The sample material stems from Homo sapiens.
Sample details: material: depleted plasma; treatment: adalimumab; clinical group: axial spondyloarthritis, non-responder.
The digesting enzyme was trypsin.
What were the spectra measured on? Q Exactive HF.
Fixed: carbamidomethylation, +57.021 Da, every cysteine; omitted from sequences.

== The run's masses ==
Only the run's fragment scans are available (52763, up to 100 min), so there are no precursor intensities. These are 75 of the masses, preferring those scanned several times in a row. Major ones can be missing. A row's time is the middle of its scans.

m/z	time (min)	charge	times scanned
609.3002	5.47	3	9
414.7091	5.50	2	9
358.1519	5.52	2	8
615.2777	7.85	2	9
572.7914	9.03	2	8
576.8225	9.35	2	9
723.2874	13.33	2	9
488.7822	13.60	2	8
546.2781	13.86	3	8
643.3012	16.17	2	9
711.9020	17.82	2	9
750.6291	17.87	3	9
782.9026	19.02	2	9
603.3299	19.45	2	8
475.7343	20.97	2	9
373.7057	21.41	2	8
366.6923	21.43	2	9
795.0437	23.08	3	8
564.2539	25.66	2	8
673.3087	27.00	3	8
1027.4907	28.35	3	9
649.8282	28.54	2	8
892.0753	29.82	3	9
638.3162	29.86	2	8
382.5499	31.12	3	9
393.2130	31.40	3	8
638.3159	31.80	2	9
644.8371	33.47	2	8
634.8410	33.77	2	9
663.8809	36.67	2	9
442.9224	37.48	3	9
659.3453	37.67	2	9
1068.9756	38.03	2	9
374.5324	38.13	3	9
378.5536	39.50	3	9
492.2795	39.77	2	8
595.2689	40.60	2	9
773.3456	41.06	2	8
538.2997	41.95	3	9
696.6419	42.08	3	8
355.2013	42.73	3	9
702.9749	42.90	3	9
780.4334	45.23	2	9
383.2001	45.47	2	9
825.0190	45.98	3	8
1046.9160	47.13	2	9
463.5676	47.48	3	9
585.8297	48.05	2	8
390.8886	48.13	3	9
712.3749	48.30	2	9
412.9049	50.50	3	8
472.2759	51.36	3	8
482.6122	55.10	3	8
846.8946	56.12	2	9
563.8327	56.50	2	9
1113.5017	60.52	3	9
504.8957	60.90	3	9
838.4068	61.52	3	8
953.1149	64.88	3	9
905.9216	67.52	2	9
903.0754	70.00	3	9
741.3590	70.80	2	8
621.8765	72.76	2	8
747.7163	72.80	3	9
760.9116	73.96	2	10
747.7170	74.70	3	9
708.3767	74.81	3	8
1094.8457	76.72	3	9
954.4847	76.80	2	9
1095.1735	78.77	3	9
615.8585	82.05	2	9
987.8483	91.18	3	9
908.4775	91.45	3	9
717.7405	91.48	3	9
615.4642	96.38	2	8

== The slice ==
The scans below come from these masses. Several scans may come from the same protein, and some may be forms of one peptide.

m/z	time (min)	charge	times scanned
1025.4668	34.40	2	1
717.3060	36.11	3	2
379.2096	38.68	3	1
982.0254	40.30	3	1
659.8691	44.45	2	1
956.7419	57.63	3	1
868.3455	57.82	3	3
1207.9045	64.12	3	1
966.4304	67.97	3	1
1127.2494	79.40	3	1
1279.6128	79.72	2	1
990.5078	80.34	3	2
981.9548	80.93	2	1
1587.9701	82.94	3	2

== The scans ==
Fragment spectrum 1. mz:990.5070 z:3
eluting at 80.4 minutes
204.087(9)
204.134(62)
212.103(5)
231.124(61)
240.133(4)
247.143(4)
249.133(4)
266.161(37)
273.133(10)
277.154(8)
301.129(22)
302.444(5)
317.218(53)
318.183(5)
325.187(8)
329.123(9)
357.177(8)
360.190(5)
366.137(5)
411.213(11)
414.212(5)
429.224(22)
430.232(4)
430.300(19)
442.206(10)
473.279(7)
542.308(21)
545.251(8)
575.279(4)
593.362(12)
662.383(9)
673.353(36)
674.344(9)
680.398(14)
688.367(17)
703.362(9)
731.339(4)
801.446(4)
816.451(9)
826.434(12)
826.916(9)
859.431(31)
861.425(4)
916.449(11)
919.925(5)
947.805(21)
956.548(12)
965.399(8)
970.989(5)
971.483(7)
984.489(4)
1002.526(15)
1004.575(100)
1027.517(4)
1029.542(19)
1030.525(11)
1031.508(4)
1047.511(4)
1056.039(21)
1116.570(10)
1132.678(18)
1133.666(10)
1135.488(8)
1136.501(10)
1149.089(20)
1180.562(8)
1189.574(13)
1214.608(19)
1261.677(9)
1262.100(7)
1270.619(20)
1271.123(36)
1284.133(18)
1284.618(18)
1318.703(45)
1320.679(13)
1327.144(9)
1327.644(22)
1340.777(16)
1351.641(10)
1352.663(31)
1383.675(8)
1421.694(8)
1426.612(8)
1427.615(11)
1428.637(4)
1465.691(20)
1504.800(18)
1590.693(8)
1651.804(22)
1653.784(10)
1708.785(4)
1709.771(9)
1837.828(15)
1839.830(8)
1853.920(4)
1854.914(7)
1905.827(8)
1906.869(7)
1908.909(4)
ID: KHYLMWGLSSDFWGEKPNLSYIIGK (confidence 99%)
Protein: Complement C3 (C3, P01024)
Interpreted peaks: 204.134 y2, 212.103 int. PN, 249.133 b2-NH3, 266.161 b2, 273.133 int. HY-CO, 277.154 int. YL, 301.129 int. HY, 317.218 y3, 325.187 int. PNL, 411.213 b3-H2O, 414.212 int. HYL, 429.224 b3, 430.300 y4, 542.308 b4, 545.251 int. HYLM, 575.279 int. PNLSY, 593.362 y5, 662.383 y6-H2O, 673.353 b5, 680.398 y6, 688.367 int. PNLSYI, 826.434 y14++, 859.431 b6, 916.449 b7, 947.805 y24+++, 970.989 y17++, 971.483 y17++ iso1, 984.489 prec-H2O+++, 1004.575 y9, 1027.517 y18++, 1029.542 b8, 1047.511 y19-NH3++, 1056.039 y19++, 1116.570 b9, 1132.678 y10, 1149.089 y20++, 1180.562 b20-NH3++, 1214.608 y21++, 1262.100 b21-NH3++, 1270.619 b21++, 1271.123 y22++, 1327.144 b22++, 1327.644 b22++ iso1, 1352.663 y23++, 1383.675 b23++, 1465.691 b12, 1504.800 y13, 1651.804 b13, 1708.785 b14, 1837.828 b15, 1853.920 y16, 1854.914 y16 iso1

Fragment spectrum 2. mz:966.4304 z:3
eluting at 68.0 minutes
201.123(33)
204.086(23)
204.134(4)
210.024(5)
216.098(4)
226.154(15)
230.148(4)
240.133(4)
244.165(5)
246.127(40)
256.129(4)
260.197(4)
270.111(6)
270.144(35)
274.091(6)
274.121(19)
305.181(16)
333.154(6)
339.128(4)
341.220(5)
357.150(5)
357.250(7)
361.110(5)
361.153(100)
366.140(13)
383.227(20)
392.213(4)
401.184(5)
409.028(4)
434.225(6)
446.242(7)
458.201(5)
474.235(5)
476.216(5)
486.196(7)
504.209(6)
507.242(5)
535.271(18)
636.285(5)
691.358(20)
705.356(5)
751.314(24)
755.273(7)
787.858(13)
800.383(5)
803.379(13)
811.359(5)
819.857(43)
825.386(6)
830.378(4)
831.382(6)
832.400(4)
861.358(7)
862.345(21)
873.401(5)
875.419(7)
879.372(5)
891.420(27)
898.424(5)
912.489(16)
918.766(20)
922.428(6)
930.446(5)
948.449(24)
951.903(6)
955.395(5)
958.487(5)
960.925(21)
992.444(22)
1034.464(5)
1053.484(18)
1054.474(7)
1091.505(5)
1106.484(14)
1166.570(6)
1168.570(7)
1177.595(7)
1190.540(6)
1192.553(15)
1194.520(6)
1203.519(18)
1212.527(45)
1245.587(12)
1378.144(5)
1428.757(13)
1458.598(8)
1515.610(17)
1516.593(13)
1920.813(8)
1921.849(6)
ID: TVCLPDGSFPSGSECHISGW[Dioxidation]GVTETGK (confidence 85%); or anything else (confidence 15%)
Protein: Factor VII-activating protease (HABP2, Q14520)
Interpreted peaks: 201.123 b2, 204.134 y2, 270.111 int. PDG, 305.181 y3, 333.154 a3, 361.153 b3, 434.225 y4, 446.242 a4, 474.235 b4, 476.216 int. ISGW[Dioxidation], 504.209 int. PDGSF, 535.271 y5, 691.358 y7, 787.858 y14-H2O++, 830.378 b8, 891.420 y8-H2O, 948.449 y9-H2O, 951.903 y18-H2O++, 960.925 y18++, 1034.464 y19++, 1053.484 y10, 1106.484 y21++, 1166.570 y11, 1203.519 y23-H2O++, 1212.527 y23++, 1920.813 y18

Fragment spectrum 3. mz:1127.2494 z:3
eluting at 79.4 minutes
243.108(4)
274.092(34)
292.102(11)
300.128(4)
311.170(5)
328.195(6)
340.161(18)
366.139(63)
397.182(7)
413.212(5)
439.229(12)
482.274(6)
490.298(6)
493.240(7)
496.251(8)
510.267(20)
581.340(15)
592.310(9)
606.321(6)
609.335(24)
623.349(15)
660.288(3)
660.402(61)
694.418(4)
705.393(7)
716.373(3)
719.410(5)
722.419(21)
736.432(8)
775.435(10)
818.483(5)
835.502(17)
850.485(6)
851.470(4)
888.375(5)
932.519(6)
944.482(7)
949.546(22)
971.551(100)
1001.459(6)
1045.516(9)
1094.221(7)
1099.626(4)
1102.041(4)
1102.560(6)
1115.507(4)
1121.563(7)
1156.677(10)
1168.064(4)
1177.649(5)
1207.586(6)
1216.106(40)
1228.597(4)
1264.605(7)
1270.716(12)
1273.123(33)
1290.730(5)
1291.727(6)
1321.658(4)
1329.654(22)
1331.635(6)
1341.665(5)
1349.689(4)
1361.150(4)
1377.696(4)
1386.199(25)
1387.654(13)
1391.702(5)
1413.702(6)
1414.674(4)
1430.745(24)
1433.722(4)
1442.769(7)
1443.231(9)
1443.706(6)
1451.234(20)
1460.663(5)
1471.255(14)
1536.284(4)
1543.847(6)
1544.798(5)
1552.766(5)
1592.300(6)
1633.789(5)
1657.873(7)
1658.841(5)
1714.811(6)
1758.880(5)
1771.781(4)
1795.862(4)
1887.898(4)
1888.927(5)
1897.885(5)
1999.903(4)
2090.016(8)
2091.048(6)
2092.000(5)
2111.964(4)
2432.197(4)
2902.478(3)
ID: VPNQGIIINPMLSDETNICNGKPVDGLTTLR (confidence 99%)
Protein: Proteoglycan 4 (PRG4, Q92954)
Interpreted peaks: 243.108 int. NQ, 300.128 int. NQG, 311.170 b3, 340.161 int. PNQ, 397.182 int. PNQG, 413.212 int. NQGI, 439.229 b4, 490.298 y4, 496.251 b5, 510.267 int. PNQGI, 581.340 a6, 592.310 b6-NH3, 609.335 b6, 623.349 int. PNQGII, 660.402 y6, 705.393 b7-NH3, 722.419 b7, 775.435 y7, 818.483 b8-NH3, 835.502 b8, 932.519 b9-NH3, 944.482 y17++, 949.546 b9, 971.551 y9, 1045.516 y19++, 1094.221 y30+++, 1099.626 y10, 1102.041 y20++, 1121.563 prec-NH3+++, 1156.677 y11, 1177.649 b11, 1207.586 y22-NH3++, 1216.106 y22++, 1264.605 y23-NH3++, 1270.716 y12, 1273.123 y23++, 1290.730 b12, 1291.727 b12 iso1, 1329.654 y24++, 1377.696 y25-NH3++, 1386.199 y25++, 1413.702 y13-NH3, 1430.745 y13, 1433.722 y26-H2O++, 1442.769 y26++, 1471.255 y27++, 1543.847 y14, 1592.300 y29++, 1657.873 y15, 2090.016 y19, 2092.000 b19-H2O

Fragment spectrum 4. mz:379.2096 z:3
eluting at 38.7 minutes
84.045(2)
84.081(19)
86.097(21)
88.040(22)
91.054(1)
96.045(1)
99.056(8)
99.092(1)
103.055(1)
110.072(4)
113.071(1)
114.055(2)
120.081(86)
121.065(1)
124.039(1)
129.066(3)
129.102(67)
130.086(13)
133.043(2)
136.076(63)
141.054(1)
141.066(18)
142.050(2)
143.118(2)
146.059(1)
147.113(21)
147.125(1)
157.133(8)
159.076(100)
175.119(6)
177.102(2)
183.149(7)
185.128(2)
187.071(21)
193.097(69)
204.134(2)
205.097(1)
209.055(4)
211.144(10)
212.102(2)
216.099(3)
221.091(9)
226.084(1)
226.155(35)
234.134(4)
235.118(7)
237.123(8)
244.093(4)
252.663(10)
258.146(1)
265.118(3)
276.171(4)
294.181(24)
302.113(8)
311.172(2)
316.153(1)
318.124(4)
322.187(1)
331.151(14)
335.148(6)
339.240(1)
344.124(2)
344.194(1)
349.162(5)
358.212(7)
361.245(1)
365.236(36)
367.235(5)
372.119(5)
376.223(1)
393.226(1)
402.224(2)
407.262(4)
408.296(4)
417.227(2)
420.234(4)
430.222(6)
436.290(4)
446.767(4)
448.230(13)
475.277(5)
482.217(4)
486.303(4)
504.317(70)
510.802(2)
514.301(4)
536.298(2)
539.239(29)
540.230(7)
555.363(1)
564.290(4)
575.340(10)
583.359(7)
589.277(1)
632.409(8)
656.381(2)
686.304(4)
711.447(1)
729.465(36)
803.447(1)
ID: DAGYPKPIFK (confidence 99%)
Protein: Proteoglycan 4 (PRG4, Q92954)
Interpreted peaks: 84.081 Imm-K-NH3, 86.097 Imm-L/I, 88.040 a1, 120.081 Imm-F, 129.066 int. AG, 129.102 y1-H2O, 130.086 y1-NH3, 136.076 Imm-Y, 147.113 y1, 159.076 a2, 183.149 int. PI-CO, 187.071 b2, 193.097 int. GY-CO, 204.134 y3++, 211.144 int. PI, 216.099 a3, 221.091 int. GY, 226.084 b3-H2O, 226.155 int. PK, 244.093 b3, 252.663 y4++, 276.171 y2-H2O, 294.181 y2, 339.240 int. KPI, 358.212 int. PIF, 365.236 y6++, 407.262 y3, 436.290 int. PKPI, 446.767 y7++, 475.277 y8++, 486.303 y4-H2O, 504.317 y4, 510.802 y9++, 583.359 int. PKPIF, 632.409 y5, 729.465 y6

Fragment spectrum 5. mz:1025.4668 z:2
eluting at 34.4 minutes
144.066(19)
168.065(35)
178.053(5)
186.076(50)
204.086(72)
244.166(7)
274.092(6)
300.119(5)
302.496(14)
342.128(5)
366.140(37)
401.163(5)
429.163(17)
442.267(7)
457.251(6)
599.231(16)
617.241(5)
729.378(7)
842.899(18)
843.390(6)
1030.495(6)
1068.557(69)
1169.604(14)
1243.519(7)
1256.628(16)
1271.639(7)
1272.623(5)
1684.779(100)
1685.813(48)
ID: SPDESTPELSAEPTPK with O-linked sugar of composition HexNAc1Hex1 (+365.132 Da); the site is not settled (confidence 90%)
Protein: Proteoglycan 4 (PRG4, Q92954)
Interpreted peaks: 144.066 oxonium HexNAc fragment, 168.065 oxonium HexNAc-2H2O, 186.076 oxonium HexNAc-H2O, 204.086 oxonium HexNAc, 244.166 y2, 300.119 b3, 342.128 int. PDE, 366.140 oxonium HexHexNAc, 429.163 b4, 442.267 y4, 599.231 b6-H2O, 617.241 b6, 729.378 y7, 842.899 Y0++, 1068.557 y10, 1169.604 y11, 1256.628 y12, 1684.779 Y0

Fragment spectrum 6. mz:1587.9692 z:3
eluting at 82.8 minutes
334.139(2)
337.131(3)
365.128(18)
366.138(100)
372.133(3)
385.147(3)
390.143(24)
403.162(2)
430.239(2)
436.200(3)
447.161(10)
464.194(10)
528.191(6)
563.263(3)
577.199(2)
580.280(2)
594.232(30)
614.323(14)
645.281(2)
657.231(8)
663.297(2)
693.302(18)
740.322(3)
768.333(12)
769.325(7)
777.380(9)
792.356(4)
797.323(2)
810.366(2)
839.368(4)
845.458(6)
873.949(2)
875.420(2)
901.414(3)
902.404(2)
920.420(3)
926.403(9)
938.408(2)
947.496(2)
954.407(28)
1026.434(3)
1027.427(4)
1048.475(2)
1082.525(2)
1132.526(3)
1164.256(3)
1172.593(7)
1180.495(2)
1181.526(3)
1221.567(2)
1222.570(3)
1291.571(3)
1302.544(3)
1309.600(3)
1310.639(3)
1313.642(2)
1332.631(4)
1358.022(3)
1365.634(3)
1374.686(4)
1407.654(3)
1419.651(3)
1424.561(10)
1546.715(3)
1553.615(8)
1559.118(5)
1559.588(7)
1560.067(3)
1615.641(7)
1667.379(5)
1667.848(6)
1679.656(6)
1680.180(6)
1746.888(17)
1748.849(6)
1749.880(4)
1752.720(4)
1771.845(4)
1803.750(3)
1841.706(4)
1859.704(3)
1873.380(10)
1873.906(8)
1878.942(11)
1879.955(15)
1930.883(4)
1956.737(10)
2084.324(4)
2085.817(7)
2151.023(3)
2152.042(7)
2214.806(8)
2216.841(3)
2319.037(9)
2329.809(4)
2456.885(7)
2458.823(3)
ID: DTWVEHWPEEDECQDEEN[Deamidated]QKQCQDLGAFTESM[Oxidation]VVFGCPN as its M+1 isotope (confidence 55%); or DTWVEHWPEEDECQDEENQ[Deamidated]KQCQDLGAFTESM[Oxidation]VVFGCPN as its M+1 isotope (confidence 10%); or DTWVEHWPEEDECQDEEN[Deamidated]QKQ[Deamidated]CQDLGAFTESM[Oxidation]VVFGCPN (confidence 5%); or DTWVEHWPEEDECQDEEN[Deamidated]Q[Deamidated]KQCQDLGAFTESM[Oxidation]VVFGCPN (confidence 5%); or anything else (confidence 25%)
Protein: Complement C3 (C3, P01024), if the peptide is right
Interpreted peaks for the first candidate: 334.139 int. SM[Oxidation]V, 365.128 int. FGC, 372.133 y3-H2O, 385.147 b3-H2O, 390.143 y3, 403.162 b3, 447.161 y4, 464.194 int. VFGC, 577.199 y5-NH3, 594.232 y5, 693.302 y6, 768.333 b6, 792.356 y7, 954.407 b7, 1026.434 y9, 1180.495 b9, 1424.561 b11, 1553.615 b12, 1559.118 b24++, 1615.641 b25++, 1679.656 b27++, 1803.750 b29++, 1841.706 b14, 1859.704 b30-NH3++, 1956.737 b15, 2084.324 b34++, 2085.817 b16, 2214.806 b17, 2329.809 b18

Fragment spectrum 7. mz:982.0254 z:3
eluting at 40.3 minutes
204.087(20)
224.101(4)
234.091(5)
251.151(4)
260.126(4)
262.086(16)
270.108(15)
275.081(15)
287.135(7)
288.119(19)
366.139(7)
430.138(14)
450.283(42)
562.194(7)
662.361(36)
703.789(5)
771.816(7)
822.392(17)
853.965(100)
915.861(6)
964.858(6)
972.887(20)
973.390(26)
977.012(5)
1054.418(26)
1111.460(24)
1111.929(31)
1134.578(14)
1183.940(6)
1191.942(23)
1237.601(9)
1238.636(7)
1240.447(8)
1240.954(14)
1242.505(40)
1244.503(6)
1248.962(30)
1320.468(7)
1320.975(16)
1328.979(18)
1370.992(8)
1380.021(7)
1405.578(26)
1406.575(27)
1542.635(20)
ID: DATCNCDYNCQHYMECCPDFKR (confidence 99%)
Protein: Proteoglycan 4 (PRG4, Q92954)
Interpreted peaks: 234.091 int. TC-CO, 260.126 a3, 262.086 int. TC, 270.108 b3-H2O, 275.081 int. CN, 288.119 b3, 430.138 b4-H2O, 450.283 y3, 562.194 b5, 662.361 y5, 771.816 y11++, 822.392 y6, 915.861 y13++, 972.887 y14++, 973.390 y14++ iso1, 1054.418 y15++, 1111.460 y8, 1111.929 y16++, 1191.942 y17++, 1240.447 y18-NH3++, 1240.954 y18-NH3++ iso1, 1242.505 y9, 1248.962 y18++, 1320.468 y19-NH3++, 1320.975 y19-NH3++ iso1, 1328.979 y19++, 1370.992 y20-NH3++, 1405.578 y10, 1406.575 y10 iso1, 1542.635 y11

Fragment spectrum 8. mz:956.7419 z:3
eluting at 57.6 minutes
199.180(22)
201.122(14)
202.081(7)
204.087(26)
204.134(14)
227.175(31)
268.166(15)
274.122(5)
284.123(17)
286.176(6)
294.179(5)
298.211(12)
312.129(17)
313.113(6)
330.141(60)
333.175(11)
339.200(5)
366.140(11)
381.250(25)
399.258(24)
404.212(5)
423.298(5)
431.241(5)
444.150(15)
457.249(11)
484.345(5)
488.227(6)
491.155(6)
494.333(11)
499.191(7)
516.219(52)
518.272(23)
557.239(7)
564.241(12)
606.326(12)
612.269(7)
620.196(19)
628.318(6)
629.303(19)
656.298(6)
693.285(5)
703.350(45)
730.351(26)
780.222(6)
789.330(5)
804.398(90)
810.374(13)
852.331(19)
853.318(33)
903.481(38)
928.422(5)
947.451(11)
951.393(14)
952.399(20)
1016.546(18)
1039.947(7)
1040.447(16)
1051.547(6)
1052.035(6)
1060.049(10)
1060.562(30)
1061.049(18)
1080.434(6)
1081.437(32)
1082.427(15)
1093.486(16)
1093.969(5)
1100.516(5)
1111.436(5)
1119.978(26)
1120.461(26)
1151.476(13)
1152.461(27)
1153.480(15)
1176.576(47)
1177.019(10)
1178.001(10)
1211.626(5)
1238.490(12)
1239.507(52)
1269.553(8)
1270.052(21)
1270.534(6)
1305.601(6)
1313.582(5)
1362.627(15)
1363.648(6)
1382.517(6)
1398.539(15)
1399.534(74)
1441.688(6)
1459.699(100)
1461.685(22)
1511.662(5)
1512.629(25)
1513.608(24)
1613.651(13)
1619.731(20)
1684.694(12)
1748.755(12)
ID: NSQWICSNEECPGECLVTGQSHFK as its M+1 isotope (confidence 60%); or NSQWICSN[Deamidated]EECPGECLVTGQSHFK (confidence 25%)
Protein: von Willebrand factor (VWF, P04275)
Interpreted peaks for the first candidate: 201.122 int. VT, 202.081 b2, 274.122 int. IC, 284.123 int. PGE, 294.179 y2, 312.129 b3-H2O, 313.113 b3-NH3, 330.141 b3, 431.241 y3, 444.150 int. ECPG, 488.227 a4, 491.155 int. CSNE, 499.191 b4-NH3, 516.219 b4, 518.272 y4, 557.239 int. PGECL, 612.269 b5-NH3, 628.318 y5-H2O, 629.303 b5, 703.350 y6, 730.351 y13++, 789.330 b6, 804.398 y7, 810.374 y14++, 903.481 y8, 1016.546 y9, 1039.947 y18++, 1040.447 y18++ iso1, 1111.436 y19-NH3++, 1119.978 y19++, 1176.576 y10, 1269.553 y21++, 1270.052 y21++ iso1, 1305.601 y11, 1362.627 y12, 1441.688 y13-H2O, 1459.699 y13, 1619.731 y14, 1748.755 y15

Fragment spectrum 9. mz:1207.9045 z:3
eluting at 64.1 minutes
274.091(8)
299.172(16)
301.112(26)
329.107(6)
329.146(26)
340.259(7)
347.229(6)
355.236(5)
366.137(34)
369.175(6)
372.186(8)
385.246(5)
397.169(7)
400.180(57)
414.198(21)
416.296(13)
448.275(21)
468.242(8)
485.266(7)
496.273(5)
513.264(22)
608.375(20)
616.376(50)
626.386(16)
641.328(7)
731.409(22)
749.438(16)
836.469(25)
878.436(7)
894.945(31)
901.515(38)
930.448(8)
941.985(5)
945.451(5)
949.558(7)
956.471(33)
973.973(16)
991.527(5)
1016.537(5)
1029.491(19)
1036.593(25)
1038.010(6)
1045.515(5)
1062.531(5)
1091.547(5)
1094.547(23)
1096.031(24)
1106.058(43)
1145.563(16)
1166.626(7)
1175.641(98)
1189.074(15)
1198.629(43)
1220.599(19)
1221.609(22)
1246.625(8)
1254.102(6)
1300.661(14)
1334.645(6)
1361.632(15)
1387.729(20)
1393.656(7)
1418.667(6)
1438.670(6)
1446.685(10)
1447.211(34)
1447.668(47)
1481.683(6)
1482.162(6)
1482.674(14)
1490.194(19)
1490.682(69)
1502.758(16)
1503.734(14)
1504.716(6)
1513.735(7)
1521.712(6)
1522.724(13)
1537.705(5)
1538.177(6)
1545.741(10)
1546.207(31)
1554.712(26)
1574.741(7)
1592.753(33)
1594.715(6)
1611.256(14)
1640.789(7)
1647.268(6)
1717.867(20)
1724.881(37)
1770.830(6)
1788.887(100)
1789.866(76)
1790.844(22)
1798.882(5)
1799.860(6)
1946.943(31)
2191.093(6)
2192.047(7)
ID: VDNALQSGNSQ[Deamidated]ESVTEQDSKDSTYSLSSTLTLSK as its M+1 isotope (confidence 90%)
Protein: Immunoglobulin kappa constant (IGKC, P01834) (or a close relative)
Interpreted peaks: 299.172 int. NAL, 301.112 int. DNA, 329.146 b3, 347.229 y3, 372.186 a4, 400.180 b4, 414.198 int. DNAL, 448.275 y4, 513.264 b5, 641.328 b6, 749.438 y7, 836.469 y8, 949.558 y9, 1036.593 y10, 1045.515 y19++, 1096.031 y20++, 1145.563 y21++, 1189.074 y22++, 1361.632 y25++, 1387.729 y13, 1418.667 y26++, 1438.670 y27-NH3++, 1481.683 y28-H2O++, 1482.162 y28-NH3++, 1482.674 y28-NH3++ iso1, 1490.682 y28++, 1502.758 y14, 1546.207 y29-NH3++, 1554.712 y29++, 1611.256 y30++, 1717.867 y16

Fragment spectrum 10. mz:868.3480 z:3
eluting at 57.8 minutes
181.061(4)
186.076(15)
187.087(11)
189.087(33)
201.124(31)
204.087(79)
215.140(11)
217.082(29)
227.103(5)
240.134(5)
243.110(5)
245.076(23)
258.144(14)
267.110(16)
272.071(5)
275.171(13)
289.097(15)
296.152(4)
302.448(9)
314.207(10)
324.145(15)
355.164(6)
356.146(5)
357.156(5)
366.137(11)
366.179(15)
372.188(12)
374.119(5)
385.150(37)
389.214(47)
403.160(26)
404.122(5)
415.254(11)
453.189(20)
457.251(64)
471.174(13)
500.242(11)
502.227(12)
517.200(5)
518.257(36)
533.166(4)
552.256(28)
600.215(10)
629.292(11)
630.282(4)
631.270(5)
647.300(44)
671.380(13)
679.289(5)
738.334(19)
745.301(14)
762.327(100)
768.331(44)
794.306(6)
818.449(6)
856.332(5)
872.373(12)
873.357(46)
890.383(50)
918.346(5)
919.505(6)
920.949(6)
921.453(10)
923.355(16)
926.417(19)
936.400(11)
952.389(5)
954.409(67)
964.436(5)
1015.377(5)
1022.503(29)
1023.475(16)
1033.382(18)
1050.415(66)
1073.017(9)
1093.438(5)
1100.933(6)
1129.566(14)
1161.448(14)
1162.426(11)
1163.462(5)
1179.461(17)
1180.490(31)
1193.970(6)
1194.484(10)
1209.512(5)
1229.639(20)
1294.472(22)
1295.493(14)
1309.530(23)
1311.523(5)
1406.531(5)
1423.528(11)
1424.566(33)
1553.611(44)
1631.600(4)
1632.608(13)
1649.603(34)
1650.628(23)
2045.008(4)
ID: DTWVEHWPEEDECQDEENQK (confidence 99%)
Protein: Complement C3 (C3, P01024)
Interpreted peaks: 189.087 a2, 217.082 b2, 227.103 int. PE, 243.110 int. NQ, 245.076 int. ED, 258.144 y2-NH3, 267.110 int. EH, 275.171 y2, 289.097 int. CQ, 296.152 int. HW-CO, 324.145 int. HW, 356.146 int. PEE, 366.179 int. VEH, 372.188 y3-NH3, 374.119 int. EED, 385.150 b3-H2O, 389.214 y3, 403.160 b3, 404.122 int. CQD, 453.189 int. EHW, 471.174 int. PEED, 500.242 y4-H2O, 502.227 b4, 517.200 y8-NH3++, 518.257 y4, 533.166 int. DECQ, 552.256 int. WVEH, 600.215 int. PEEDE, 629.292 y5-H2O, 630.282 y5-NH3, 631.270 b5, 647.300 y5, 745.301 y6-NH3, 762.327 y6, 768.331 b6, 872.373 y7-H2O, 873.357 y7-NH3, 890.383 y7, 918.346 y14++, 926.417 a7, 936.400 b7-H2O, 954.409 b7, 1033.382 y8-NH3, 1050.415 y8, 1100.933 y17++, 1161.448 y9-H2O, 1162.426 y9-NH3, 1179.461 y9, 1180.490 b9, 1193.970 y18++, 1294.472 y10, 1309.530 b10, 1423.528 y11, 1424.566 b11, 1553.611 b12, 1631.600 y13-H2O, 1632.608 y13-NH3, 1649.603 y13

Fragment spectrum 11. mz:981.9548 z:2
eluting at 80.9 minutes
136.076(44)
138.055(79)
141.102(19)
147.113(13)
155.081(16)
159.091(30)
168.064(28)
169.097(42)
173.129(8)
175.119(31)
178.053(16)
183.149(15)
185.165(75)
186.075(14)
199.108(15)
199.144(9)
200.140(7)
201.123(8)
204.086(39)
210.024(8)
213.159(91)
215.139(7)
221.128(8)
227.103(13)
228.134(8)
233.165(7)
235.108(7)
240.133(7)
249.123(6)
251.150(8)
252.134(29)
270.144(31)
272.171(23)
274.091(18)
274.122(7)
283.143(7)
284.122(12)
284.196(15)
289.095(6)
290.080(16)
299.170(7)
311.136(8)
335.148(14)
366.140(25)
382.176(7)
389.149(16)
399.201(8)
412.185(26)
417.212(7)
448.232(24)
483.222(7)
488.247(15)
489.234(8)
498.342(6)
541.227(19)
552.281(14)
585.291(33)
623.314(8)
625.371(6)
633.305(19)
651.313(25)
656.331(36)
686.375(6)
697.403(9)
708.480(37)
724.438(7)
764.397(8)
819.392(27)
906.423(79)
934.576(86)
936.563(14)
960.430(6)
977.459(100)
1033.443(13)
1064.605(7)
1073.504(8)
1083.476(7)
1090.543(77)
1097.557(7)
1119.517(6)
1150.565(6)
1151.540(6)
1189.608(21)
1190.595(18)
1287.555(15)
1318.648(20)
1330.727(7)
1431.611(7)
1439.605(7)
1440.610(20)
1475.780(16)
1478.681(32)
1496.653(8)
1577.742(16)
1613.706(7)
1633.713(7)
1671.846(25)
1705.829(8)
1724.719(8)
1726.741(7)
ID: QEQVCEVIASYAHLCR (confidence 90%)
Protein: von Willebrand factor (VWF, P04275)
Interpreted peaks: 136.076 Imm-Y, 175.119 y1, 284.196 int. VIA, 335.148 y2, 389.149 int. VCE, 448.232 y3, 489.234 y8++, 585.291 y4, 651.313 y11-NH3++, 656.331 y5, 819.392 y6, 906.423 y7, 960.430 y8-NH3, 977.459 y8, 1090.543 y9, 1189.608 y10, 1318.648 y11, 1478.681 y12, 1577.742 y13, 1705.829 y14

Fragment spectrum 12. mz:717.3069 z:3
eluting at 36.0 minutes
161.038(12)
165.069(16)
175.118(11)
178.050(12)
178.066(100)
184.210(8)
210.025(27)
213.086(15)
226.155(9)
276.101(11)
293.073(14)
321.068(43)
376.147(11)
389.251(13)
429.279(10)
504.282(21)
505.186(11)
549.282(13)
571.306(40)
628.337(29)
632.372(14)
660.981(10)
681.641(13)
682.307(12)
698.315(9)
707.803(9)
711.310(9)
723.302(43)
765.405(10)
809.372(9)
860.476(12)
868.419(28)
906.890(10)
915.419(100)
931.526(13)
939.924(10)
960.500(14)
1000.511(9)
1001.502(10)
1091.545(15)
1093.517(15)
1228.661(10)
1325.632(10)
ID: CCPDYESFCAEVKDNKK (confidence 99%)
Protein: a variant or close relative of Proteoglycan 4 (PRG4, Q92954)
Interpreted peaks: 293.073 a2, 321.068 b2, 376.147 int. PDY, 389.251 y3, 504.282 y4, 632.372 y5, 711.310 prec-H2O+++, 809.372 y13++, 860.476 y7, 915.419 y15++, 931.526 y8, 1091.545 y9, 1325.632 y11

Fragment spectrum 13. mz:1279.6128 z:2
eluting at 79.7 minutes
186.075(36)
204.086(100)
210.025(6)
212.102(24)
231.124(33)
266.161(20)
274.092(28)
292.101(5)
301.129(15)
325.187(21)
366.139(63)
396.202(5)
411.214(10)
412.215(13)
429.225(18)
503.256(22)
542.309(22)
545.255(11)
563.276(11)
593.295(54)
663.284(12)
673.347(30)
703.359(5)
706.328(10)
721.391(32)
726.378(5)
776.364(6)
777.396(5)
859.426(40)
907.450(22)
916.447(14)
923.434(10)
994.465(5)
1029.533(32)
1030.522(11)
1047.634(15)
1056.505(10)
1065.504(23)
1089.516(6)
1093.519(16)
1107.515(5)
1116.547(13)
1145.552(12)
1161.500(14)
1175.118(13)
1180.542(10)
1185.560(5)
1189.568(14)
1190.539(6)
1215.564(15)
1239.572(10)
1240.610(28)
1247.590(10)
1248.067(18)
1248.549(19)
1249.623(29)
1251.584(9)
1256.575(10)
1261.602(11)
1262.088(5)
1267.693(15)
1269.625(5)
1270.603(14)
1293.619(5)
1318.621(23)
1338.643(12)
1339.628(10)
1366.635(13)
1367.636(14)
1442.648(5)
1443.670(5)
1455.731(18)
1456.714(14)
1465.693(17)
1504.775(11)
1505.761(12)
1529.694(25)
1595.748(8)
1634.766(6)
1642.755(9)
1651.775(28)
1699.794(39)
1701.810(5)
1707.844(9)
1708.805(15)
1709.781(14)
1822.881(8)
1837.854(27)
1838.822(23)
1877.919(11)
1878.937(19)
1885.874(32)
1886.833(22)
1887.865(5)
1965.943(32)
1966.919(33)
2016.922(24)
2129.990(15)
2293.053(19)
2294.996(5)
Compared with scan 1, the neutral mass is about 411.29 Da lighter. Recurring here: that scan's b5, b6, b7, b8, b12, b13, b14 and b15. Shifted by that mass: scan 1's y9 to 593.295 (y5 here), y10 to 721.391 (y6 here), y13 to 1093.519 (y9 here), y16 to 1442.648 (y12 here).
ID: KHYLMWGLSSDFWGEKPNLSY (confidence 99%)
Protein: Complement C3 (C3, P01024)
Interpreted peaks: 212.102 int. PN, 266.161 b2, 301.129 int. HY, 325.187 int. PNL, 411.214 b3-H2O, 429.225 b3, 542.309 b4, 545.255 int. HYLM, 593.295 y5, 673.347 b5, 721.391 y6, 859.426 b6, 907.450 y8, 916.447 b7, 1029.533 b8, 1056.505 y18-H2O++, 1065.504 y18++, 1093.519 y9, 1145.552 b19++, 1180.542 b20-NH3++, 1215.564 y20++, 1240.610 y10, 1270.603 prec-H2O++, 1318.621 b11, 1442.648 y12, 1465.693 b12, 1529.694 y13, 1634.766 b13-NH3, 1642.755 y14, 1651.775 b13, 1699.794 y15, 1708.805 b14, 1837.854 b15, 1885.874 y16, 1965.943 b16, 2016.922 y17, 2129.990 y18, 2293.053 y19

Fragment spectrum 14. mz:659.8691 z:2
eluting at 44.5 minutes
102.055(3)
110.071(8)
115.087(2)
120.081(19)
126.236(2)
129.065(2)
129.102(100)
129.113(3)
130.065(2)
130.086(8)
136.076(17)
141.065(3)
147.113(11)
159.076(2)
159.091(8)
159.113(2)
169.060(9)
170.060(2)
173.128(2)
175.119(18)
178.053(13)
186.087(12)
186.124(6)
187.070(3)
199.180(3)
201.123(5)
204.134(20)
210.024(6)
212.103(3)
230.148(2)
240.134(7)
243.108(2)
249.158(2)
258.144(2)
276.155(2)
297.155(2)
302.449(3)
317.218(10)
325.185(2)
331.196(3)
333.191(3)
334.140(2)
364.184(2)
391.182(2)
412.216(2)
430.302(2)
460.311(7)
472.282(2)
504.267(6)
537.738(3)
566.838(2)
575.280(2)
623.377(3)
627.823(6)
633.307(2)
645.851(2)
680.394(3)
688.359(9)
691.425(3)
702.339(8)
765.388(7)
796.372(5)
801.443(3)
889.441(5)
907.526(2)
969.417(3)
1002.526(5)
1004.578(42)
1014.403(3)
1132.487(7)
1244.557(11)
Against scan 1, the neutral mass is about 1650.78 Da lighter. Recurring here: that scan's y2, y3, y4, y6 and y9.
ID: GEKPNLSYIIGK (confidence 99%)
Protein: Complement C3 (C3, P01024)
Interpreted peaks: 102.055 Imm-E, 129.102 y1-H2O, 130.086 y1-NH3, 136.076 Imm-Y, 147.113 y1, 159.076 a2, 169.060 b2-H2O, 186.124 y2-H2O, 187.070 b2, 204.134 y2, 297.155 b3-H2O, 317.218 y3, 325.185 int. PNL, 364.184 int. LSY, 412.216 b4, 430.302 y4, 566.838 y10++, 575.280 int. PNLSY, 680.394 y6, 889.441 b8, 907.526 y8, 1002.526 b9, 1004.578 y9

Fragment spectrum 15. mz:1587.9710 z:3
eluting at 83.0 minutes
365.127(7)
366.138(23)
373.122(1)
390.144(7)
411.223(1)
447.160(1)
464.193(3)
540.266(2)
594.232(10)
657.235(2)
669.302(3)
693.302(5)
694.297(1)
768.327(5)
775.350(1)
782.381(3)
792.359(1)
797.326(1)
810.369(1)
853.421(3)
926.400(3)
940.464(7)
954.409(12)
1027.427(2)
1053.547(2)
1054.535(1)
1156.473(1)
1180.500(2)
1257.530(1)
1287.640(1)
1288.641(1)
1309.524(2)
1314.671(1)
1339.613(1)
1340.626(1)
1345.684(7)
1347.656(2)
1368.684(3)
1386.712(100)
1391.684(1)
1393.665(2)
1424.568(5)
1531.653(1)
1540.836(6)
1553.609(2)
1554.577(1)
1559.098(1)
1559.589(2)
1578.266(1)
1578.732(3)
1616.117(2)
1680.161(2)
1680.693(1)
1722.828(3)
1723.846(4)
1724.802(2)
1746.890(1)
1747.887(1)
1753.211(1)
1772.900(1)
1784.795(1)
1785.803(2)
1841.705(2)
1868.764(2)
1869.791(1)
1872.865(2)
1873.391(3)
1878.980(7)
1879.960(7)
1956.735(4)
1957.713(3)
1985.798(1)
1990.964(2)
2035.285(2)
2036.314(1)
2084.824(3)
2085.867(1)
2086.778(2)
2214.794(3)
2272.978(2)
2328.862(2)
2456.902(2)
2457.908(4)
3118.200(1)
ID: DTWVEHWPEEDECQDEENQ[Deamidated]KQ[Deamidated]CQDLGAFTESM[Oxidation]VVFGCPN (confidence 30%); or DTWVEHWPEEDECQDEENQ[Deamidated]KQCQ[Deamidated]DLGAFTESM[Oxidation]VVFGCPN (confidence 30%); or DTWVEHWPEEDECQDEENQKQ[Deamidated]CQ[Deamidated]DLGAFTESM[Oxidation]VVFGCPN (confidence 15%); or DTWVEHWPEEDECQDEEN[Deamidated]QKQ[Deamidated]CQDLGAFTESM[Oxidation]VVFGCPN (confidence 5%); or anything else (confidence 20%)
Protein: Complement C3 (C3, P01024)
Interpreted peaks for the first candidate: 365.127 int. FGC, 373.122 y3-NH3, 390.144 y3, 447.160 y4, 464.193 int. VFGC, 594.232 y5, 693.302 y6, 768.327 b6, 775.350 y7-NH3, 792.359 y7, 954.409 b7, 1180.500 b9, 1309.524 b10, 1424.568 b11, 1531.653 y14, 1553.609 b12, 1559.589 b24++, 1616.117 b25++, 1680.161 b27++, 1841.705 b14, 1868.764 b30++, 1869.791 y17-H2O, 1956.735 b15, 1985.798 b32++, 2035.285 b33++, 2084.824 b34++, 2214.794 b17, 2328.862 b18, 2457.908 b19, 3118.200 b24

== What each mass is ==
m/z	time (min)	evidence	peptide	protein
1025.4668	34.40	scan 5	SPDESTPELSAEPTPK with O-linked sugar of composition HexNAc1Hex1 (+365.132 Da); the site is not settled	PRG4
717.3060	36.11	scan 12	CCPDYESFCAEVKDNKK	a variant or close relative of PRG4
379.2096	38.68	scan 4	DAGYPKPIFK	PRG4
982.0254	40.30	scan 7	DATCNCDYNCQHYMECCPDFKR	PRG4
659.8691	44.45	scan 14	GEKPNLSYIIGK	C3
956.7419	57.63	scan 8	NSQWICSNEECPGECLVTGQSHFK as its M+1 isotope (uncertain)	VWF
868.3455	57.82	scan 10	DTWVEHWPEEDECQDEENQK	C3
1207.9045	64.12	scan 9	VDNALQSGNSQ[Deamidated]ESVTEQDSKDSTYSLSSTLTLSK as its M+1 isotope	IGKC (or a close relative)
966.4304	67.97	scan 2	TVCLPDGSFPSGSECHISGW[Dioxidation]GVTETGK	HABP2
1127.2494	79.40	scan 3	VPNQGIIINPMLSDETNICNGKPVDGLTTLR	PRG4
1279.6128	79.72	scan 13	KHYLMWGLSSDFWGEKPNLSY	C3
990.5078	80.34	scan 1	KHYLMWGLSSDFWGEKPNLSYIIGK	C3
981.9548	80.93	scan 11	QEQVCEVIASYAHLCR	VWF
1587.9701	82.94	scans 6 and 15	DTWVEHWPEEDECQDEEN[Deamidated]QKQCQDLGAFTESM[Oxidation]VVFGCPN as its M+1 isotope (uncertain)	C3, if the peptide is right

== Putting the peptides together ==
- Scans 1, 10, 13, 14 and 15: 5 peptides of Complement C3 (C3, P01024). These scans cover residues 1600-1663 of its 1663 residues. Scan 6 may belong here too.
- Scans 3, 4, 5, 7 and 12: 5 peptides of Proteoglycan 4 (PRG4, Q92954) or of its close relatives.
- Scans 8 and 11: 2 peptides of von Willebrand factor (VWF, P04275). These scans cover residues 374-397 and 2170-2185 of its 2813 residues.